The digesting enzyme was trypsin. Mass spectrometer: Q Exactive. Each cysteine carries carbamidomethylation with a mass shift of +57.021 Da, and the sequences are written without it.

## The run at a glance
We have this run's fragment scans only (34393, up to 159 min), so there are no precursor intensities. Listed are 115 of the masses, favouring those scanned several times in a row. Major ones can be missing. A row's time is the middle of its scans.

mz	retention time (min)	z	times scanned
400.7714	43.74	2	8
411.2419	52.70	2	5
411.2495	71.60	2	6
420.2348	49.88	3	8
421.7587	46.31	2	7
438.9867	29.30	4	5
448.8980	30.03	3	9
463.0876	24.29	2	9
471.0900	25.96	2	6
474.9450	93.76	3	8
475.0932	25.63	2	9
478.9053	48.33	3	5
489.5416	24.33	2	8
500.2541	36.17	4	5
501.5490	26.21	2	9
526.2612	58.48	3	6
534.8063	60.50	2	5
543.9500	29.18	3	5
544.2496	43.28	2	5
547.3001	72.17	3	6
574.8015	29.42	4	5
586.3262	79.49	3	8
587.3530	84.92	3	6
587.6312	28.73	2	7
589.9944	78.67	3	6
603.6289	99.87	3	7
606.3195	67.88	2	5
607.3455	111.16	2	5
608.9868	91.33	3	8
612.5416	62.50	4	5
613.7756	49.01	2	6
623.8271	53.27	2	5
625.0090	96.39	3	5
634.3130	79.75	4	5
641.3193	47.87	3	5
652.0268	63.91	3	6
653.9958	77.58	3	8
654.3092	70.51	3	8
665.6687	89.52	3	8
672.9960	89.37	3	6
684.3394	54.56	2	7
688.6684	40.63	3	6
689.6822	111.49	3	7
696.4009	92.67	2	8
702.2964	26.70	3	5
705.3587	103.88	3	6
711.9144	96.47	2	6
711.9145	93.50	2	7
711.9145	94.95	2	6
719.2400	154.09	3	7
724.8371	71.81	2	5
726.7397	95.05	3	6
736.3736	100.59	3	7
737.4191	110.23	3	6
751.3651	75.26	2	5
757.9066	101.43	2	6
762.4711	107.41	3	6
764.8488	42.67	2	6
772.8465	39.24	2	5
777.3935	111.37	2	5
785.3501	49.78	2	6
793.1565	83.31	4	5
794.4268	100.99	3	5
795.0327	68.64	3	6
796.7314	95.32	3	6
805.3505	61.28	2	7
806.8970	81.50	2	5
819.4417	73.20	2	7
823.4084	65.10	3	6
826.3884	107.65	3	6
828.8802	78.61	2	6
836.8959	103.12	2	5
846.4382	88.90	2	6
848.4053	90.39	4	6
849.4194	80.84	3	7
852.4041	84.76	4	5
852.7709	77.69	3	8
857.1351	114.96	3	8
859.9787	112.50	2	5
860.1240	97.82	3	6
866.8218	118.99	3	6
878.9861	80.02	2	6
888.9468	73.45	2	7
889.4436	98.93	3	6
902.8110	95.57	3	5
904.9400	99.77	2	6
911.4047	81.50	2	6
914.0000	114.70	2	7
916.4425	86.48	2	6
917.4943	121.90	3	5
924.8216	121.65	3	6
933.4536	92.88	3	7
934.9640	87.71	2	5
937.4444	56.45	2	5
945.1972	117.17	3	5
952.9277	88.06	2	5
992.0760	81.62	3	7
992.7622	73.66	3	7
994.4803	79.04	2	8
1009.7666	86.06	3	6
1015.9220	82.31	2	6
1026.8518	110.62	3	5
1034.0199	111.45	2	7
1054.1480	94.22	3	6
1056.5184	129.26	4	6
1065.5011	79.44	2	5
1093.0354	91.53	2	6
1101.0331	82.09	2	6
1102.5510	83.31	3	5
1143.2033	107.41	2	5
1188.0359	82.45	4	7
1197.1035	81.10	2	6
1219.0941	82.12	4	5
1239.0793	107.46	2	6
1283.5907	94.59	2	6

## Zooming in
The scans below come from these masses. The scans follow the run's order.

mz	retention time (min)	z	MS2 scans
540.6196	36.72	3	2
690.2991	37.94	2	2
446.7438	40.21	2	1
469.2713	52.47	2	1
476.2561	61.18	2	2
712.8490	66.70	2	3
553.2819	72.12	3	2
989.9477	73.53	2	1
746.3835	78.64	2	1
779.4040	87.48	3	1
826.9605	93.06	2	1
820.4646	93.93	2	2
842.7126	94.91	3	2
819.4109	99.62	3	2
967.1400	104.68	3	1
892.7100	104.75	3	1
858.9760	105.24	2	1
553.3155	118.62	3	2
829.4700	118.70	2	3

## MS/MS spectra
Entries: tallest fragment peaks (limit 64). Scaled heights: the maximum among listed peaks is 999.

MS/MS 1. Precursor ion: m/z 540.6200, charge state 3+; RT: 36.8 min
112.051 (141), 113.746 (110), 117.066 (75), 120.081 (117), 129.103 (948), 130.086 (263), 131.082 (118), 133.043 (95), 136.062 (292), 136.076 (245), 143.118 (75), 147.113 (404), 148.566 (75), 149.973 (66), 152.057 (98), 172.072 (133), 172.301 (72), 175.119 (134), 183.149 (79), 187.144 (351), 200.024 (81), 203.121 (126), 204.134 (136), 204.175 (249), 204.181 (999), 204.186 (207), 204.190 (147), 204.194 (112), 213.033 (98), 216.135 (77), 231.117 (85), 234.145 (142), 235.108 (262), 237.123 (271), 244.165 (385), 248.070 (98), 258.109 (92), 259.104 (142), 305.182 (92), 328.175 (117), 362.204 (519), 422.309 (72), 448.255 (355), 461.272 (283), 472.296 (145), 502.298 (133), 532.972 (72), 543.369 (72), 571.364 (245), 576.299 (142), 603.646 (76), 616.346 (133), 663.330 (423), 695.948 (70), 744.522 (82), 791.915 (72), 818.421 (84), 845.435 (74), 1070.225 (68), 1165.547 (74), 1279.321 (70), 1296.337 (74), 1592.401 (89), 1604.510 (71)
Marked peaks: 129.103 -> y1-18; 130.086 -> y1-17; 147.113 -> y1; 216.135 -> y2-18; 234.145 -> y2; 259.104 -> internal SNG; 305.182 -> y3; 362.204 -> y4; 461.272 -> y5; 472.296 -> b4; 543.369 -> a5; 571.364 -> b5; 576.299 -> y6; 663.330 -> y7
Candidate: KIVMVSNGQSDVGASK - 99%

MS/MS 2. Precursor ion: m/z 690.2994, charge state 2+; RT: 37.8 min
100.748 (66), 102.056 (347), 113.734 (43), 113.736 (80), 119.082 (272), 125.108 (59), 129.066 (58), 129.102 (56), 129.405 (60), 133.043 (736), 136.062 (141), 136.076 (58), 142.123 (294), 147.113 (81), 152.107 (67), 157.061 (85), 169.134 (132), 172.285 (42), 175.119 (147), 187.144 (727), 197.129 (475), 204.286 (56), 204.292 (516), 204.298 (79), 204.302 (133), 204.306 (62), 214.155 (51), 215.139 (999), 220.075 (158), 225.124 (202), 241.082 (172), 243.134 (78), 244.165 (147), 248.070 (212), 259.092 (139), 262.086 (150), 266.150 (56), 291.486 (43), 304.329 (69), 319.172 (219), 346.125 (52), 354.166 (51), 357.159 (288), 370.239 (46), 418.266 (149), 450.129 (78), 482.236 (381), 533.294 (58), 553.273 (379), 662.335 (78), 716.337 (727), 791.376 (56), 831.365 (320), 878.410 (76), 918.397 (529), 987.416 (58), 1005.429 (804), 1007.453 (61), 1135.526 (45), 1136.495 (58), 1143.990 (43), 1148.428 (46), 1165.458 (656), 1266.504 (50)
Marked peaks: 133.043 -> immonium C(cam); 136.076 -> immonium Y; 175.119 -> y1; 187.144 -> a2; 197.129 -> b2-18; 215.139 -> b2; 220.075 -> internal CS-28; 248.070 -> internal CS; 262.086 -> internal TC; 319.172 -> y3; 357.159 -> b3-18; 450.129 -> internal CSSD; 482.236 -> y4; 553.273 -> y5; 716.337 -> y6; 831.365 -> y7; 918.397 -> y8; 987.416 -> y9-18; 1005.429 -> y9; 1148.428 -> y10-17; 1165.458 -> y10; 1266.504 -> y11
Candidate: LTCSSDYAYGSR - 75%

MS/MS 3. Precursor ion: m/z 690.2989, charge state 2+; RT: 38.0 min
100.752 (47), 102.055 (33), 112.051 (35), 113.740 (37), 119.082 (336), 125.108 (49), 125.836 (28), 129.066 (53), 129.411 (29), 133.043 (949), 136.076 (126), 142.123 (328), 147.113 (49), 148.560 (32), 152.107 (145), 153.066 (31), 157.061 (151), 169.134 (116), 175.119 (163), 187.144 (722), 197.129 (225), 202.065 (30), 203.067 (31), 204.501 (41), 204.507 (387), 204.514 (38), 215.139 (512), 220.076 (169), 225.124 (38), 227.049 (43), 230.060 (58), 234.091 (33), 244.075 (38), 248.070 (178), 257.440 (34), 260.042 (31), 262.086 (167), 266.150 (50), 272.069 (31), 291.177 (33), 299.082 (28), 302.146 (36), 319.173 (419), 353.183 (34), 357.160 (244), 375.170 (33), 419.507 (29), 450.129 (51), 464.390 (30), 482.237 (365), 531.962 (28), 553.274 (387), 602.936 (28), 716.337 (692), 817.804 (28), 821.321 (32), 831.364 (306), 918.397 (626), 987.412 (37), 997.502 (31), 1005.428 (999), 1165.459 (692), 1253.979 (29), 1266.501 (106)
Marked peaks: 133.043 -> immonium C(cam); 136.076 -> immonium Y; 175.119 -> y1; 187.144 -> a2; 197.129 -> b2-18; 203.067 -> internal SD; 215.139 -> b2; 220.076 -> internal CS-28; 230.060 -> internal CS-18; 234.091 -> internal TC-28; 244.075 -> internal TC-18; 248.070 -> internal CS; 262.086 -> internal TC; 302.146 -> y3-17; 319.173 -> y3; 357.160 -> b3-18; 375.170 -> b3; 450.129 -> internal CSSD; 482.237 -> y4; 553.274 -> y5; 716.337 -> y6; 831.364 -> y7; 918.397 -> y8; 987.412 -> y9-18; 1005.428 -> y9; 1165.459 -> y10; 1266.501 -> y11
Candidate: LTCSSDYAYGSR - 75%

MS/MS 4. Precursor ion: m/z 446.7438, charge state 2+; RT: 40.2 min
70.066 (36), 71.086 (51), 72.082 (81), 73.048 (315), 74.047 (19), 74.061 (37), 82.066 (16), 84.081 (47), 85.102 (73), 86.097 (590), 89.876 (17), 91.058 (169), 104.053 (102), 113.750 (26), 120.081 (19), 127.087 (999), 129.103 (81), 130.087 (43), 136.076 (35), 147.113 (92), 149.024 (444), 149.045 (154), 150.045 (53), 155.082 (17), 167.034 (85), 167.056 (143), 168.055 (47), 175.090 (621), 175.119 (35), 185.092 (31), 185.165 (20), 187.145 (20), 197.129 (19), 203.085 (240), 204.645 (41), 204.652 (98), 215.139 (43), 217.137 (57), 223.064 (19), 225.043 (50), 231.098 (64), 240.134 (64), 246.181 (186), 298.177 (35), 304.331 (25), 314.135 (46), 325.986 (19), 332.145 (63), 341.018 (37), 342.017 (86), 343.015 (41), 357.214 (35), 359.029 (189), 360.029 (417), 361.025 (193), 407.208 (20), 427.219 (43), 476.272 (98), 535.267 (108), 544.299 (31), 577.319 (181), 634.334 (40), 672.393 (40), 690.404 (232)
Marked peaks: 72.082 -> immonium V; 74.061 -> immonium T; 84.081 -> immonium K-17; 86.097 -> immonium L/I; 104.053 -> immonium M; 129.103 -> y1-18; 130.087 -> y1-17; 147.113 -> y1; 175.090 -> a2; 203.085 -> b2; 246.181 -> y2; 314.135 -> internal TTE-18; 332.145 -> internal TTE; 357.214 -> y3-18; 476.272 -> y4; 577.319 -> y5; 672.393 -> y6-18; 690.404 -> y6
Candidate: AMLTTEVK - 99%

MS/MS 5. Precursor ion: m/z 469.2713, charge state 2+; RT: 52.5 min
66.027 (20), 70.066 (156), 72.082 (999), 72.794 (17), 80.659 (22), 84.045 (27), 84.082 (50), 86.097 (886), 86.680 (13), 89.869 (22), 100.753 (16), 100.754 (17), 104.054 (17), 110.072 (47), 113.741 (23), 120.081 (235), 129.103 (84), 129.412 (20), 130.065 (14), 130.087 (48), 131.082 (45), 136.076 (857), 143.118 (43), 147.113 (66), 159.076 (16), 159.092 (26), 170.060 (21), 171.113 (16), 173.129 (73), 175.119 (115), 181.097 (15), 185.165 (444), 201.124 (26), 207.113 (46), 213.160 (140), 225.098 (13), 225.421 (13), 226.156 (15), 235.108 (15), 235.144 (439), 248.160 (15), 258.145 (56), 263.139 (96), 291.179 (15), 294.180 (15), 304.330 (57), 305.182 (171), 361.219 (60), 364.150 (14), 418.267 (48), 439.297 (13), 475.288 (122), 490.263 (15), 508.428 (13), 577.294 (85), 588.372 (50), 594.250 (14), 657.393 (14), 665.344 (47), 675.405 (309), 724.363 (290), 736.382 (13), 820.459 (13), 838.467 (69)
Marked peaks: 72.082 -> immonium V; 84.082 -> immonium K-17; 86.097 -> immonium L/I; 129.103 -> y1-18; 130.087 -> y1-17; 131.082 -> internal GT-28; 136.076 -> immonium Y; 143.118 -> internal LG-28; 147.113 -> y1; 159.076 -> internal GT; 171.113 -> internal LG; 201.124 -> y4-17(2+); 235.144 -> a2; 248.160 -> y2; 258.145 -> internal SLG; 263.139 -> b2; 305.182 -> y3; 418.267 -> y4; 475.288 -> y5; 588.372 -> y6; 657.393 -> y7-18; 675.405 -> y7; 820.459 -> y8-18; 838.467 -> y8
Candidate: VYSLGIGTK - 99%

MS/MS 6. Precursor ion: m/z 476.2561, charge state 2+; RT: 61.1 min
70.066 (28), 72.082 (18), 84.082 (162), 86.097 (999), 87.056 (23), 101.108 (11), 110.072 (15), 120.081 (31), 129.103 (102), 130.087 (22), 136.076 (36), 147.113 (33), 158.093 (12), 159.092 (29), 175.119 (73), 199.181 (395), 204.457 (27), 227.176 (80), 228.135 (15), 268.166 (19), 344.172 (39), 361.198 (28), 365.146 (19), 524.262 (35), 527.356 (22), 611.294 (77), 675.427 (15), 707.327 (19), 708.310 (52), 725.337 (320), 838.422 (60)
Marked peaks: none
Candidate: no reliable match

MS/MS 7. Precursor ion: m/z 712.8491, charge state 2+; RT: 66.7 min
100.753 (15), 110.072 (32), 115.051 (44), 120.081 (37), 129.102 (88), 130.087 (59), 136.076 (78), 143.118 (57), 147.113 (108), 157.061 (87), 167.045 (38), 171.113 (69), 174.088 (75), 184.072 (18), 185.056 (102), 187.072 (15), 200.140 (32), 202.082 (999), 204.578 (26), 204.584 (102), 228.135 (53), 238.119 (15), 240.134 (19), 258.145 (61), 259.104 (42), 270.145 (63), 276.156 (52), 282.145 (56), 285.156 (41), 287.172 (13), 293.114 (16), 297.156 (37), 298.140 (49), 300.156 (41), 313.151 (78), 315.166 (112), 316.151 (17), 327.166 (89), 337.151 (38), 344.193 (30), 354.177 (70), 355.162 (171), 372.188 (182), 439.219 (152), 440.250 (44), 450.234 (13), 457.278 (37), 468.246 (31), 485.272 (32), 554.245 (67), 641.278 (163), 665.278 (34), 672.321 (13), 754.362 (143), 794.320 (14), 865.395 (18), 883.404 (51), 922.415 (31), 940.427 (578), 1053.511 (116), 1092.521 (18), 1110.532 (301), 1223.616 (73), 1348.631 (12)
Marked peaks: 129.102 -> y1-18; 130.087 -> y1-17; 136.076 -> immonium Y; 143.118 -> internal LG-28; 147.113 -> y1; 171.113 -> internal LG; 174.088 -> a2; 184.072 -> b2-18; 185.056 -> b2-17; 187.072 -> internal GE; 200.140 -> internal NL-28; 202.082 -> b2; 228.135 -> internal NL; 258.145 -> y2-18; 276.156 -> y2; 282.145 -> internal IGE-18; 285.156 -> internal NLG; 287.172 -> a3; 293.114 -> internal YE; 297.156 -> b3-18; 298.140 -> b3-17; 300.156 -> internal IGE; 315.166 -> b3; 316.151 -> internal LSD; 344.193 -> a4; 354.177 -> b4-18; 355.162 -> b4-17; 372.188 -> b4; 439.219 -> y3; 457.278 -> a5; 468.246 -> b5-17; 485.272 -> b5; 554.245 -> y4; 641.278 -> y5; 754.362 -> y6; 865.395 -> y7-18; 883.404 -> y7; 922.415 -> y8-18; 940.427 -> y8; 1053.511 -> y9; 1092.521 -> y10-18; 1110.532 -> y10; 1223.616 -> y11
Candidate: SNLGIGELSDYEK - 99%

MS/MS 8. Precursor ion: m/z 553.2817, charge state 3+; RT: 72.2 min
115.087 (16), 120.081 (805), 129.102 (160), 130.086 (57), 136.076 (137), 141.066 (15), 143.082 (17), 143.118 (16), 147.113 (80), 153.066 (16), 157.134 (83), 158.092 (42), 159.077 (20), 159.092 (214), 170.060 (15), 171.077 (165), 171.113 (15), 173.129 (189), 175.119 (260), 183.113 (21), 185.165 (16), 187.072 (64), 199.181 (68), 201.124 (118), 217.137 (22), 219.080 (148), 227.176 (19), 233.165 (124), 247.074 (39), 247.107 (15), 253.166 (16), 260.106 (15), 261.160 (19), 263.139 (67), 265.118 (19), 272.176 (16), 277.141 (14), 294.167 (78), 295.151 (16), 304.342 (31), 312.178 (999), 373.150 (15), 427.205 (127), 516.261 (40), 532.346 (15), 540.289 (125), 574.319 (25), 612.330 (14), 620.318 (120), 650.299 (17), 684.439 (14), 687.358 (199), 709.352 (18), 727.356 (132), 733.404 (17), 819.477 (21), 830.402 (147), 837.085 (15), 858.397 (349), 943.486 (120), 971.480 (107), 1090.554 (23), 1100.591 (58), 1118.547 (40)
Marked peaks: 120.081 -> immonium F; 158.092 -> y1-17; 175.119 -> y1; 219.080 -> a2; 233.165 -> internal LF-28; 247.074 -> b2; 261.160 -> internal LF; 294.167 -> y2-18; 295.151 -> y2-17; 312.178 -> y2; 427.205 -> y3; 516.261 -> b4; 540.289 -> y4; 687.358 -> y5; 709.352 -> b7-18; 727.356 -> b7; 830.402 -> a8; 858.397 -> b8; 943.486 -> a9; 971.480 -> b9; 1090.554 -> a10; 1118.547 -> b10
Candidate: DMLRPGGMLFIDHR - 99%

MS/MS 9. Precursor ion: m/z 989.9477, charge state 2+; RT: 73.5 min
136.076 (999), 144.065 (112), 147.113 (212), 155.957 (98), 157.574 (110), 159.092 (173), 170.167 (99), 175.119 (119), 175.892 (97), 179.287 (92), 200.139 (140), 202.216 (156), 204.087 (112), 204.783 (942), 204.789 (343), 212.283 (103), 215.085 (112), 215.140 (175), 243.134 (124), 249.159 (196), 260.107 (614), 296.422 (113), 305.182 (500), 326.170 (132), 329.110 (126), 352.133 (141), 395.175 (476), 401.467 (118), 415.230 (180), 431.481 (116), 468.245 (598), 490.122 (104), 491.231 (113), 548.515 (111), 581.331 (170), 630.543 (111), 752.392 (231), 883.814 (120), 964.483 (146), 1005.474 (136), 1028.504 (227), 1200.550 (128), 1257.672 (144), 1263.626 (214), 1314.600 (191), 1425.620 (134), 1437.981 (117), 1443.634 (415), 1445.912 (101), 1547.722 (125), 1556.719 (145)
Marked peaks: 136.076 -> immonium Y; 147.113 -> y1; 215.140 -> internal LE-28; 243.134 -> internal LE; 260.107 -> b3; 305.182 -> y3; 352.133 -> internal GMY; 468.245 -> y4; 581.331 -> y5; 752.392 -> y7; 1028.504 -> y9; 1200.550 -> y11; 1314.600 -> y12; 1425.620 -> y13-18; 1443.634 -> y13; 1556.719 -> y14
Candidate: AGMYLENGDFEGNLYGTK - 99%

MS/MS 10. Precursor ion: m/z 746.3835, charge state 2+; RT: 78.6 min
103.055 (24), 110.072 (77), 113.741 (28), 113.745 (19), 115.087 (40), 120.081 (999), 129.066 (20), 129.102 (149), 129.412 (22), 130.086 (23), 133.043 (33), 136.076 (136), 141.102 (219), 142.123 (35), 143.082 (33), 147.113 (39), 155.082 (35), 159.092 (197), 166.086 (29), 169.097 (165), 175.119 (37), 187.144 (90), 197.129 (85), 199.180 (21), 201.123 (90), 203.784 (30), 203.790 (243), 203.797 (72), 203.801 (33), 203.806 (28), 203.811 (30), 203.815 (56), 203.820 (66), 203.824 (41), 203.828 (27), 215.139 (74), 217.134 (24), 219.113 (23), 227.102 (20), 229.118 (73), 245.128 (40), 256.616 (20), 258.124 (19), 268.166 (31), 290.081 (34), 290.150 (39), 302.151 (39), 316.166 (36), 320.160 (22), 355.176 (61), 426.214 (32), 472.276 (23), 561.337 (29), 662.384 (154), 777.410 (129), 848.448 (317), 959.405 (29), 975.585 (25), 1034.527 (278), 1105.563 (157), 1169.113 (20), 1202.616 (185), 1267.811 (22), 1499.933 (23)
Marked peaks: 115.087 -> a2; 120.081 -> immonium F; 141.102 -> internal PA-28; 143.082 -> b2; 159.092 -> immonium W; 169.097 -> internal PA; 175.119 -> y1; 201.123 -> internal SI; 217.134 -> internal FP-28; 219.113 -> internal AF; 245.128 -> internal FP; 258.124 -> internal AW; 290.150 -> b3; 316.166 -> internal AFP; 355.176 -> internal PAW; 426.214 -> internal PAWA; 561.337 -> y5; 662.384 -> y6; 777.410 -> y7; 848.448 -> y8; 1034.527 -> y9; 1105.563 -> y10; 1202.616 -> y11
Candidate: AAFPAWADTSIVSR - 99%

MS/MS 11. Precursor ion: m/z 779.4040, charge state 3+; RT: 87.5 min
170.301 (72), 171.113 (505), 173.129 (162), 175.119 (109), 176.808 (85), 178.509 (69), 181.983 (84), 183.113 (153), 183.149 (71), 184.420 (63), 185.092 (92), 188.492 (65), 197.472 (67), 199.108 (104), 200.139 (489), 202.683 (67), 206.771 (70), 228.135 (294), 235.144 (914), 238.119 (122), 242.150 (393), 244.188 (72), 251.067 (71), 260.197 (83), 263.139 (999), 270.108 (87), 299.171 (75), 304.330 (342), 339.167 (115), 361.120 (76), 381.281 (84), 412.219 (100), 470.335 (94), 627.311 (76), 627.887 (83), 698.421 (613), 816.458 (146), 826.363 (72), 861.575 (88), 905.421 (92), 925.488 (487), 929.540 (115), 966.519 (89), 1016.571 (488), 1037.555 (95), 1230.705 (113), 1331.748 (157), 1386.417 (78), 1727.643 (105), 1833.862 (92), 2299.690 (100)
Marked peaks: none
Candidate: unassigned

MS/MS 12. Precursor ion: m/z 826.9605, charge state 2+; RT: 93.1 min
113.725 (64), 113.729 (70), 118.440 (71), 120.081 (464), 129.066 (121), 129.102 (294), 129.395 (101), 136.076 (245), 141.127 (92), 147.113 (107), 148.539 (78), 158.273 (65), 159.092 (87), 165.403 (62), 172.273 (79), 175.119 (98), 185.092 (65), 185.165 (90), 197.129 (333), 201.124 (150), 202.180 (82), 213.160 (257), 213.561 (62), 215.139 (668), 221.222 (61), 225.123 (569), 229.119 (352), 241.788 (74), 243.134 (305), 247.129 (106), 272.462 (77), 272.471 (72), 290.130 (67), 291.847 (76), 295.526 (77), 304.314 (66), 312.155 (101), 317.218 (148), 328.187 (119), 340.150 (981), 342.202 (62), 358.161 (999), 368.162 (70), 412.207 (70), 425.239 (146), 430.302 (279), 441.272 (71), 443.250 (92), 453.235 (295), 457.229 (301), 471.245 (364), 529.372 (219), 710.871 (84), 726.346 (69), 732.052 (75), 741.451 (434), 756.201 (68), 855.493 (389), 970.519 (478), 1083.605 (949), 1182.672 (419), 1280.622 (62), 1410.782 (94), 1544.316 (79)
Marked peaks: 129.102 -> y1-18; 147.113 -> y1; 185.165 -> internal LV-28; 201.124 -> internal ID-28; 213.160 -> internal LV; 215.139 -> a2; 225.123 -> b2-18; 229.119 -> internal ID; 243.134 -> b2; 312.155 -> internal PDV; 317.218 -> y3; 328.187 -> internal DLV; 340.150 -> b3-18; 342.202 -> internal IDL; 358.161 -> b3; 425.239 -> internal PDVL; 430.302 -> y4; 441.272 -> internal IDLV; 443.250 -> a4; 453.235 -> b4-18; 471.245 -> b4; 529.372 -> y5; 741.451 -> y7; 855.493 -> y8; 970.519 -> y9; 1083.605 -> y10; 1182.672 -> y11; 1410.782 -> y13
Candidate: EIDLVLDNPDVLGLK - 99%

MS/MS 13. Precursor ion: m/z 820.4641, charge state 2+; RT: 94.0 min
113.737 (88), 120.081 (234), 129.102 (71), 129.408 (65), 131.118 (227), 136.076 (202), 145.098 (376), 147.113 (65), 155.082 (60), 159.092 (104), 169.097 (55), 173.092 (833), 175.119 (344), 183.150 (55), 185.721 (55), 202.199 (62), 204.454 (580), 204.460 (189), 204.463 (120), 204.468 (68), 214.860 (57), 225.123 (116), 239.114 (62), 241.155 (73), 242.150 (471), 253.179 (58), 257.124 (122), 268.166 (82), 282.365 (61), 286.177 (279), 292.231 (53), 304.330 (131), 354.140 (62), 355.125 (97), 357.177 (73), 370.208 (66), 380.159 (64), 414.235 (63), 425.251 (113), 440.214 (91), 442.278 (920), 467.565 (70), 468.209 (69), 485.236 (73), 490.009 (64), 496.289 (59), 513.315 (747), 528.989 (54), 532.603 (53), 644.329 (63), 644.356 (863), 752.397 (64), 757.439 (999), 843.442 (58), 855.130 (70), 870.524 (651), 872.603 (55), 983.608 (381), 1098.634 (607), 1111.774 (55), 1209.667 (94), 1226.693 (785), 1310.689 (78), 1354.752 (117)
Marked peaks: 145.098 -> a2; 155.082 -> b2-18; 169.097 -> internal AP; 173.092 -> b2; 175.119 -> y1; 242.150 -> internal LQ; 257.124 -> internal QQ; 268.166 -> b3-18; 286.177 -> b3; 357.177 -> internal QDL; 370.208 -> internal LQQ; 414.235 -> b4; 425.251 -> y4-17; 442.278 -> y4; 485.236 -> internal LQQD; 496.289 -> y5-17; 513.315 -> y5; 644.356 -> y6; 752.397 -> b7-18; 757.439 -> y7; 870.524 -> y8; 983.608 -> y9; 1098.634 -> y10; 1209.667 -> y11-17; 1226.693 -> y11; 1354.752 -> y12
Candidate: TALQQDLLLMAPGLR - 99%

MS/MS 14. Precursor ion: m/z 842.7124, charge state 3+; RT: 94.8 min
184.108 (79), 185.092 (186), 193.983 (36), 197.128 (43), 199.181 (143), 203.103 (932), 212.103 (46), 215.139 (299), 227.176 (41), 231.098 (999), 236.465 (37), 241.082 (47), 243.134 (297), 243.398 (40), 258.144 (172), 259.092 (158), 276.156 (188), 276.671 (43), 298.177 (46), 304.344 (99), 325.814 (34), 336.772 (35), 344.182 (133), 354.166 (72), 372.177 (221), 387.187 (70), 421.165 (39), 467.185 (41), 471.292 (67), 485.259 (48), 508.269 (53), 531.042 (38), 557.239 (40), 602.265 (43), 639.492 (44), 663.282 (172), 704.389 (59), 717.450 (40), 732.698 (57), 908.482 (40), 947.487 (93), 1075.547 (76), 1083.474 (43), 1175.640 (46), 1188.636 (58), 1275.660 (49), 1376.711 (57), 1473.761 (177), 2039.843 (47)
Marked peaks: 199.181 -> internal LL-28; 203.103 -> y3(2+); 215.139 -> internal EL-28; 227.176 -> internal LL; 231.098 -> b2; 241.082 -> internal EE-18; 243.134 -> internal EL; 258.144 -> y2-18; 259.092 -> internal EE; 276.156 -> y2; 344.182 -> b3; 354.166 -> internal ELE-18; 372.177 -> internal ELE; 387.187 -> y3-18; 485.259 -> internal LEEL; 602.265 -> b5; 663.282 -> y5
Candidate: TELEELLNDQMERFDEEEEK - 90%

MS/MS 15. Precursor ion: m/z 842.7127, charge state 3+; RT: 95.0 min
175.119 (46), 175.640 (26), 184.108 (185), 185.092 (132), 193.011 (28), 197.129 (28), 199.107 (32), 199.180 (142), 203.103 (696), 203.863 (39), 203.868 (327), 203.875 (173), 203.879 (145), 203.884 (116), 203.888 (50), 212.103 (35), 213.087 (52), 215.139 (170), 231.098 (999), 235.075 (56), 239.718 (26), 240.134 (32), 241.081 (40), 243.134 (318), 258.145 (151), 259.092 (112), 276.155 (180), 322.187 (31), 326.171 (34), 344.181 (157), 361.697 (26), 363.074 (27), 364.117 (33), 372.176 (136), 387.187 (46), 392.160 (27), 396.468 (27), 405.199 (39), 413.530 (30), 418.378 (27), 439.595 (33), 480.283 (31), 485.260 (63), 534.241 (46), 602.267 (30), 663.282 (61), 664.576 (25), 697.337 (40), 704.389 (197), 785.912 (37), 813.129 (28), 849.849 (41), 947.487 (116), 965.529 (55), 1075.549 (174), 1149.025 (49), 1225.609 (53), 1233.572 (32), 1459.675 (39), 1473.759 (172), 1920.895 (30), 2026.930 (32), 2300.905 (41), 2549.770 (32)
The same precursor as scan 14 and at about the same time. Shared peaks include scan 14's b2, b3, b5, y2, y3(2+) and y5.
Marked peaks: 203.103 -> y3(2+); 213.087 -> b2-18; 231.098 -> b2; 258.145 -> y2-18; 276.155 -> y2; 326.171 -> b3-18; 344.181 -> b3; 372.176 -> internal ELE; 387.187 -> y3-18; 405.199 -> y3; 485.260 -> internal LEEL; 534.241 -> y4; 602.267 -> b5; 663.282 -> y5; 697.337 -> b6-18; 849.849 -> y13(2+)
Candidate: TELEELLNDQMERFDEEEEK - 90%

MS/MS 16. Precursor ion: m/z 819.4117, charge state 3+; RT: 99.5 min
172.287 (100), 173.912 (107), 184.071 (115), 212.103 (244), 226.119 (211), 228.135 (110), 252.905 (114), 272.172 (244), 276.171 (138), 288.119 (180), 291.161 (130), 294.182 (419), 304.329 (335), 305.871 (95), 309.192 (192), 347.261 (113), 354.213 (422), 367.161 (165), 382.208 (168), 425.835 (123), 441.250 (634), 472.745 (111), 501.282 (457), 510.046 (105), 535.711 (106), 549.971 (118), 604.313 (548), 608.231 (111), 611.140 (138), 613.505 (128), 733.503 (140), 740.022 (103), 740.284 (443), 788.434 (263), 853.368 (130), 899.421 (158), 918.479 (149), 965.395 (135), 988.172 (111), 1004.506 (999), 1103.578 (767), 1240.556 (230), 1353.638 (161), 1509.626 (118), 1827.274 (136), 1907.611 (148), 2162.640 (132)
Marked peaks: 226.119 -> internal GPA; 276.171 -> b2; 288.119 -> internal SEA; 291.161 -> b6-17(2+); 294.182 -> y2; 354.213 -> internal KGPA; 367.161 -> internal PPGD; 441.250 -> y3; 501.282 -> b5; 604.313 -> y4; 788.434 -> y6; 1004.506 -> y8; 1103.578 -> y9; 1240.556 -> b13; 1353.638 -> b14
Candidate: FKGPAPPGDGSNDIVSEALYFFK - 90%

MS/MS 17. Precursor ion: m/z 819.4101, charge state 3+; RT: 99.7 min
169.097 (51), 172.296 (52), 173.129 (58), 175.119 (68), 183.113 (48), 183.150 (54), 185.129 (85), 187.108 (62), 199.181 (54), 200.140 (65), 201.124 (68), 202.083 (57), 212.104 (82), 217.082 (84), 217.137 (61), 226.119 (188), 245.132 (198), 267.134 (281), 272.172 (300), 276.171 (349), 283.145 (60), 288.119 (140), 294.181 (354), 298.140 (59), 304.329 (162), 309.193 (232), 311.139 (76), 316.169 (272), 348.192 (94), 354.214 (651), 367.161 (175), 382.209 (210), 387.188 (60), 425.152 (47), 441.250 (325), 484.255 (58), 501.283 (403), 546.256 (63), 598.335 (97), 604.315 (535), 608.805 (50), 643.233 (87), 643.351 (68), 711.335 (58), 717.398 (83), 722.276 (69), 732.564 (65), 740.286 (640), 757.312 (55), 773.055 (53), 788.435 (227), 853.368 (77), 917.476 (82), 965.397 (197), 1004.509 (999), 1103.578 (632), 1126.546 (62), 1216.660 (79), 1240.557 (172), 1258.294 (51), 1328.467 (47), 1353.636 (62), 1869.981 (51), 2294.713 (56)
The same precursor as scan 16 and at about the same time. The peaks in common include that scan's b13, b14, y2, y3, y4, y6, y8 and y9.
Marked peaks: 169.097 -> internal PA; 185.129 -> internal AL; 187.108 -> internal VS; 202.083 -> internal SN; 217.082 -> internal SE; 226.119 -> internal GPA; 276.171 -> b2; 283.145 -> internal YF-28; 288.119 -> internal SEA; 294.181 -> y2; 311.139 -> internal YF; 316.169 -> b3-17; 348.192 -> internal ALY; 354.214 -> internal KGPA; 367.161 -> internal PPGD; 387.188 -> internal VSEA; 441.250 -> y3; 484.255 -> b5-17; 501.283 -> b5; 598.335 -> b6; 604.315 -> y4; 717.398 -> y5; 788.435 -> y6; 917.476 -> y7; 1004.509 -> y8; 1103.578 -> y9; 1216.660 -> y10; 1240.557 -> b13; 1353.636 -> b14
Candidate: FKGPAPPGDGSNDIVSEALYFFK - 99%

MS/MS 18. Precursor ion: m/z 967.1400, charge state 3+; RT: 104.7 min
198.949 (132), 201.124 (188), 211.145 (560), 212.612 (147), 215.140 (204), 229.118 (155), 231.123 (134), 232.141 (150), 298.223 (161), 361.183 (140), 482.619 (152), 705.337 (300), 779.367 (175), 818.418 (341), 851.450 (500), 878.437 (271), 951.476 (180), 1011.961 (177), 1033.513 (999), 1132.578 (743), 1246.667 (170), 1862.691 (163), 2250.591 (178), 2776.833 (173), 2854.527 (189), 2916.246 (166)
Marked peaks: 201.124 -> a2; 211.145 -> internal PI; 229.118 -> b2; 232.141 -> y2; 361.183 -> y3; 705.337 -> y6; 818.418 -> y7; 1033.513 -> y10; 1132.578 -> y11
Candidate: EVLSQYGYDGDNTPIIVGSALCALEGR at M+2 - 90%

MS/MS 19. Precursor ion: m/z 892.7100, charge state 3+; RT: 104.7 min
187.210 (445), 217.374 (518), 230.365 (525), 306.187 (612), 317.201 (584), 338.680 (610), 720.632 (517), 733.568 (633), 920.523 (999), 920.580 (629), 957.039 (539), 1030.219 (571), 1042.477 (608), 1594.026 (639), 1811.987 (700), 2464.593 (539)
Marked peaks: none
Candidate: unknown

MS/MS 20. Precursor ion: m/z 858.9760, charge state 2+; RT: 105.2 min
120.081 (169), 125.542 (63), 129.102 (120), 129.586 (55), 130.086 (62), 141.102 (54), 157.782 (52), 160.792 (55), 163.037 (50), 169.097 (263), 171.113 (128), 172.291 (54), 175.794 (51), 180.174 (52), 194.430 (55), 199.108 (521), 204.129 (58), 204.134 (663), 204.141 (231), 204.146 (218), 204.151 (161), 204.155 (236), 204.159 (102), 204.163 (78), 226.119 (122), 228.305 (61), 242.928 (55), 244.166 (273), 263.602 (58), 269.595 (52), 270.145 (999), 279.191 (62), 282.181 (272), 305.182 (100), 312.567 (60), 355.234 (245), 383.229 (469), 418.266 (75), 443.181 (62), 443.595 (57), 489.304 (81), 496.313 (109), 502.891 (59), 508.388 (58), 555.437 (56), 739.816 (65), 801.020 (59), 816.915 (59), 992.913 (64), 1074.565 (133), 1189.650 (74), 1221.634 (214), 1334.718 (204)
Marked peaks: 120.081 -> immonium F; 129.102 -> y1-18; 130.086 -> y1-17; 141.102 -> internal PA-28; 169.097 -> internal PA; 171.113 -> a2; 199.108 -> b2; 270.145 -> b3; 282.181 -> internal PAI; 305.182 -> y3; 355.234 -> a4; 383.229 -> b4; 418.266 -> y4; 489.304 -> y5; 496.313 -> b5; 1074.565 -> y10; 1221.634 -> y11; 1334.718 -> y12
Candidate: TPAIIFIDELDAIGTK - 99%

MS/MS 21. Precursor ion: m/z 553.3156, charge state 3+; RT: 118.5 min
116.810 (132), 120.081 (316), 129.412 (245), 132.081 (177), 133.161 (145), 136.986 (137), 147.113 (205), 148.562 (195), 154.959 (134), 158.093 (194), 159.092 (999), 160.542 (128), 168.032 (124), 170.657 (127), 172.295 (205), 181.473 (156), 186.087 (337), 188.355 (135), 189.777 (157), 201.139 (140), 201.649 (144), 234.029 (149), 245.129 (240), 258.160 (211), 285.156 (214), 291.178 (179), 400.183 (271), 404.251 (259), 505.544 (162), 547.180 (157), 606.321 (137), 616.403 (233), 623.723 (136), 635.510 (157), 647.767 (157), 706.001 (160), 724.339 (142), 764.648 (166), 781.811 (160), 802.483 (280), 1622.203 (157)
Marked peaks: 120.081 -> immonium F; 147.113 -> y1; 158.093 -> a2; 159.092 -> immonium W; 186.087 -> b2; 245.129 -> internal PF; 285.156 -> b3; 400.183 -> b4; 404.251 -> y4; 616.403 -> y6; 802.483 -> y7
Candidate: NAVDVPFLWVISGLK - 99%

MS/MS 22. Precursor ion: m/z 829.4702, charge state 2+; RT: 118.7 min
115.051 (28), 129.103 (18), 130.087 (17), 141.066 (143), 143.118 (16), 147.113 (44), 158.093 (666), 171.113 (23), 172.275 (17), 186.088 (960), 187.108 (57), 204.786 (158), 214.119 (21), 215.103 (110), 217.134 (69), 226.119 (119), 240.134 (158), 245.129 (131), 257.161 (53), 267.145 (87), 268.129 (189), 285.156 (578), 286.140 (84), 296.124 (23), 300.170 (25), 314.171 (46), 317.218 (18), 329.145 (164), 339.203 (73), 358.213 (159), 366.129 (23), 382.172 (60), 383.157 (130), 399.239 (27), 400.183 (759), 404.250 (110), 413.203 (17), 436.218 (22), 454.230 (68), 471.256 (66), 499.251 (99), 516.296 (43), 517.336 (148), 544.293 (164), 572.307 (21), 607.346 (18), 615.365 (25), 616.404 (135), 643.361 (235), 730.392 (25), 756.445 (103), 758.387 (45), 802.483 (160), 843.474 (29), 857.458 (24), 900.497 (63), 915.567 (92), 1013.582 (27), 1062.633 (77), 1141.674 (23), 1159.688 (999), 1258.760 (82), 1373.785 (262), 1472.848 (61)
The same neutral mass as scan 21, in a different charge state and at about the same time. The peaks in common include that scan's b2, b3, b4, y1, y4, y6 and y7.
Marked peaks: 129.103 -> y1-18; 130.087 -> y1-17; 143.118 -> internal AV-28; 147.113 -> y1; 158.093 -> a2; 171.113 -> internal AV; 186.088 -> b2; 187.108 -> internal VD-28; 215.103 -> internal VD; 217.134 -> internal PF-28; 245.129 -> internal PF; 257.161 -> a3; 267.145 -> b3-18; 268.129 -> b3-17; 285.156 -> b3; 286.140 -> internal AVD; 300.170 -> internal LW; 314.171 -> internal VDV; 317.218 -> y3; 358.213 -> internal PFL; 382.172 -> b4-18; 383.157 -> b4-17; 399.239 -> internal LWV; 400.183 -> b4; 404.250 -> y4; 471.256 -> a5; 499.251 -> b5; 517.336 -> y5; 544.293 -> internal PFLW; 616.404 -> y6; 643.361 -> internal PFLWV; 756.445 -> internal PFLWVI; 802.483 -> y7; 915.567 -> y8; 1062.633 -> y9; 1141.674 -> y10-18; 1159.688 -> y10; 1258.760 -> y11; 1373.785 -> y12; 1472.848 -> y13
Candidate: NAVDVPFLWVISGLK - 99%

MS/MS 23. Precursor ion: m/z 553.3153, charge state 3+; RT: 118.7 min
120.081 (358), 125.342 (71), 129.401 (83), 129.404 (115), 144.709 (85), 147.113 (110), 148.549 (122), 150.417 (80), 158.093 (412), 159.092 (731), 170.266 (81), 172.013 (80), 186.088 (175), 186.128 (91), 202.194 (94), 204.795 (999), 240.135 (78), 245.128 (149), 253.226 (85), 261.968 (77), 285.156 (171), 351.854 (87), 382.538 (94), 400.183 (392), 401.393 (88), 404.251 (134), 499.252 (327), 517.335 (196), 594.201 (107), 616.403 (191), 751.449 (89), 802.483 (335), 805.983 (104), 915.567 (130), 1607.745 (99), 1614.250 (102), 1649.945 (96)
Same precursor as scan 21 and at about the same time. The peaks in common include that scan's b2, b3, b4, y1, y4, y6 and y7.
Marked peaks: 120.081 -> immonium F; 147.113 -> y1; 158.093 -> a2; 159.092 -> immonium W; 186.088 -> b2; 245.128 -> internal PF; 285.156 -> b3; 400.183 -> b4; 404.251 -> y4; 499.252 -> b5; 517.335 -> y5; 616.403 -> y6; 802.483 -> y7; 915.567 -> y8
Candidate: NAVDVPFLWVISGLK - 99%

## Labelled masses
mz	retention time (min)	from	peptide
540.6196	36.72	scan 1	KIVMVSNGQSDVGASK
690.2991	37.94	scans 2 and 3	LTCSSDYAYGSR (uncertain)
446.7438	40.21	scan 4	AMLTTEVK
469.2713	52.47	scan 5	VYSLGIGTK
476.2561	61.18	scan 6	not assigned
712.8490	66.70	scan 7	SNLGIGELSDYEK
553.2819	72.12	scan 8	DMLRPGGMLFIDHR
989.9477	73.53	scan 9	AGMYLENGDFEGNLYGTK
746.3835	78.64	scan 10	AAFPAWADTSIVSR
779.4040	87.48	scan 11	not assigned
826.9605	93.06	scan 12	EIDLVLDNPDVLGLK
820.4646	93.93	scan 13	TALQQDLLLMAPGLR
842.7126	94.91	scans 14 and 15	TELEELLNDQMERFDEEEEK
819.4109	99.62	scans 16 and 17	FKGPAPPGDGSNDIVSEALYFFK
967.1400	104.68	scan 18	EVLSQYGYDGDNTPIIVGSALCALEGR at M+2
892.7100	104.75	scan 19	not assigned
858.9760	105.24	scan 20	TPAIIFIDELDAIGTK
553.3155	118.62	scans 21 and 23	NAVDVPFLWVISGLK
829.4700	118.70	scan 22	NAVDVPFLWVISGLK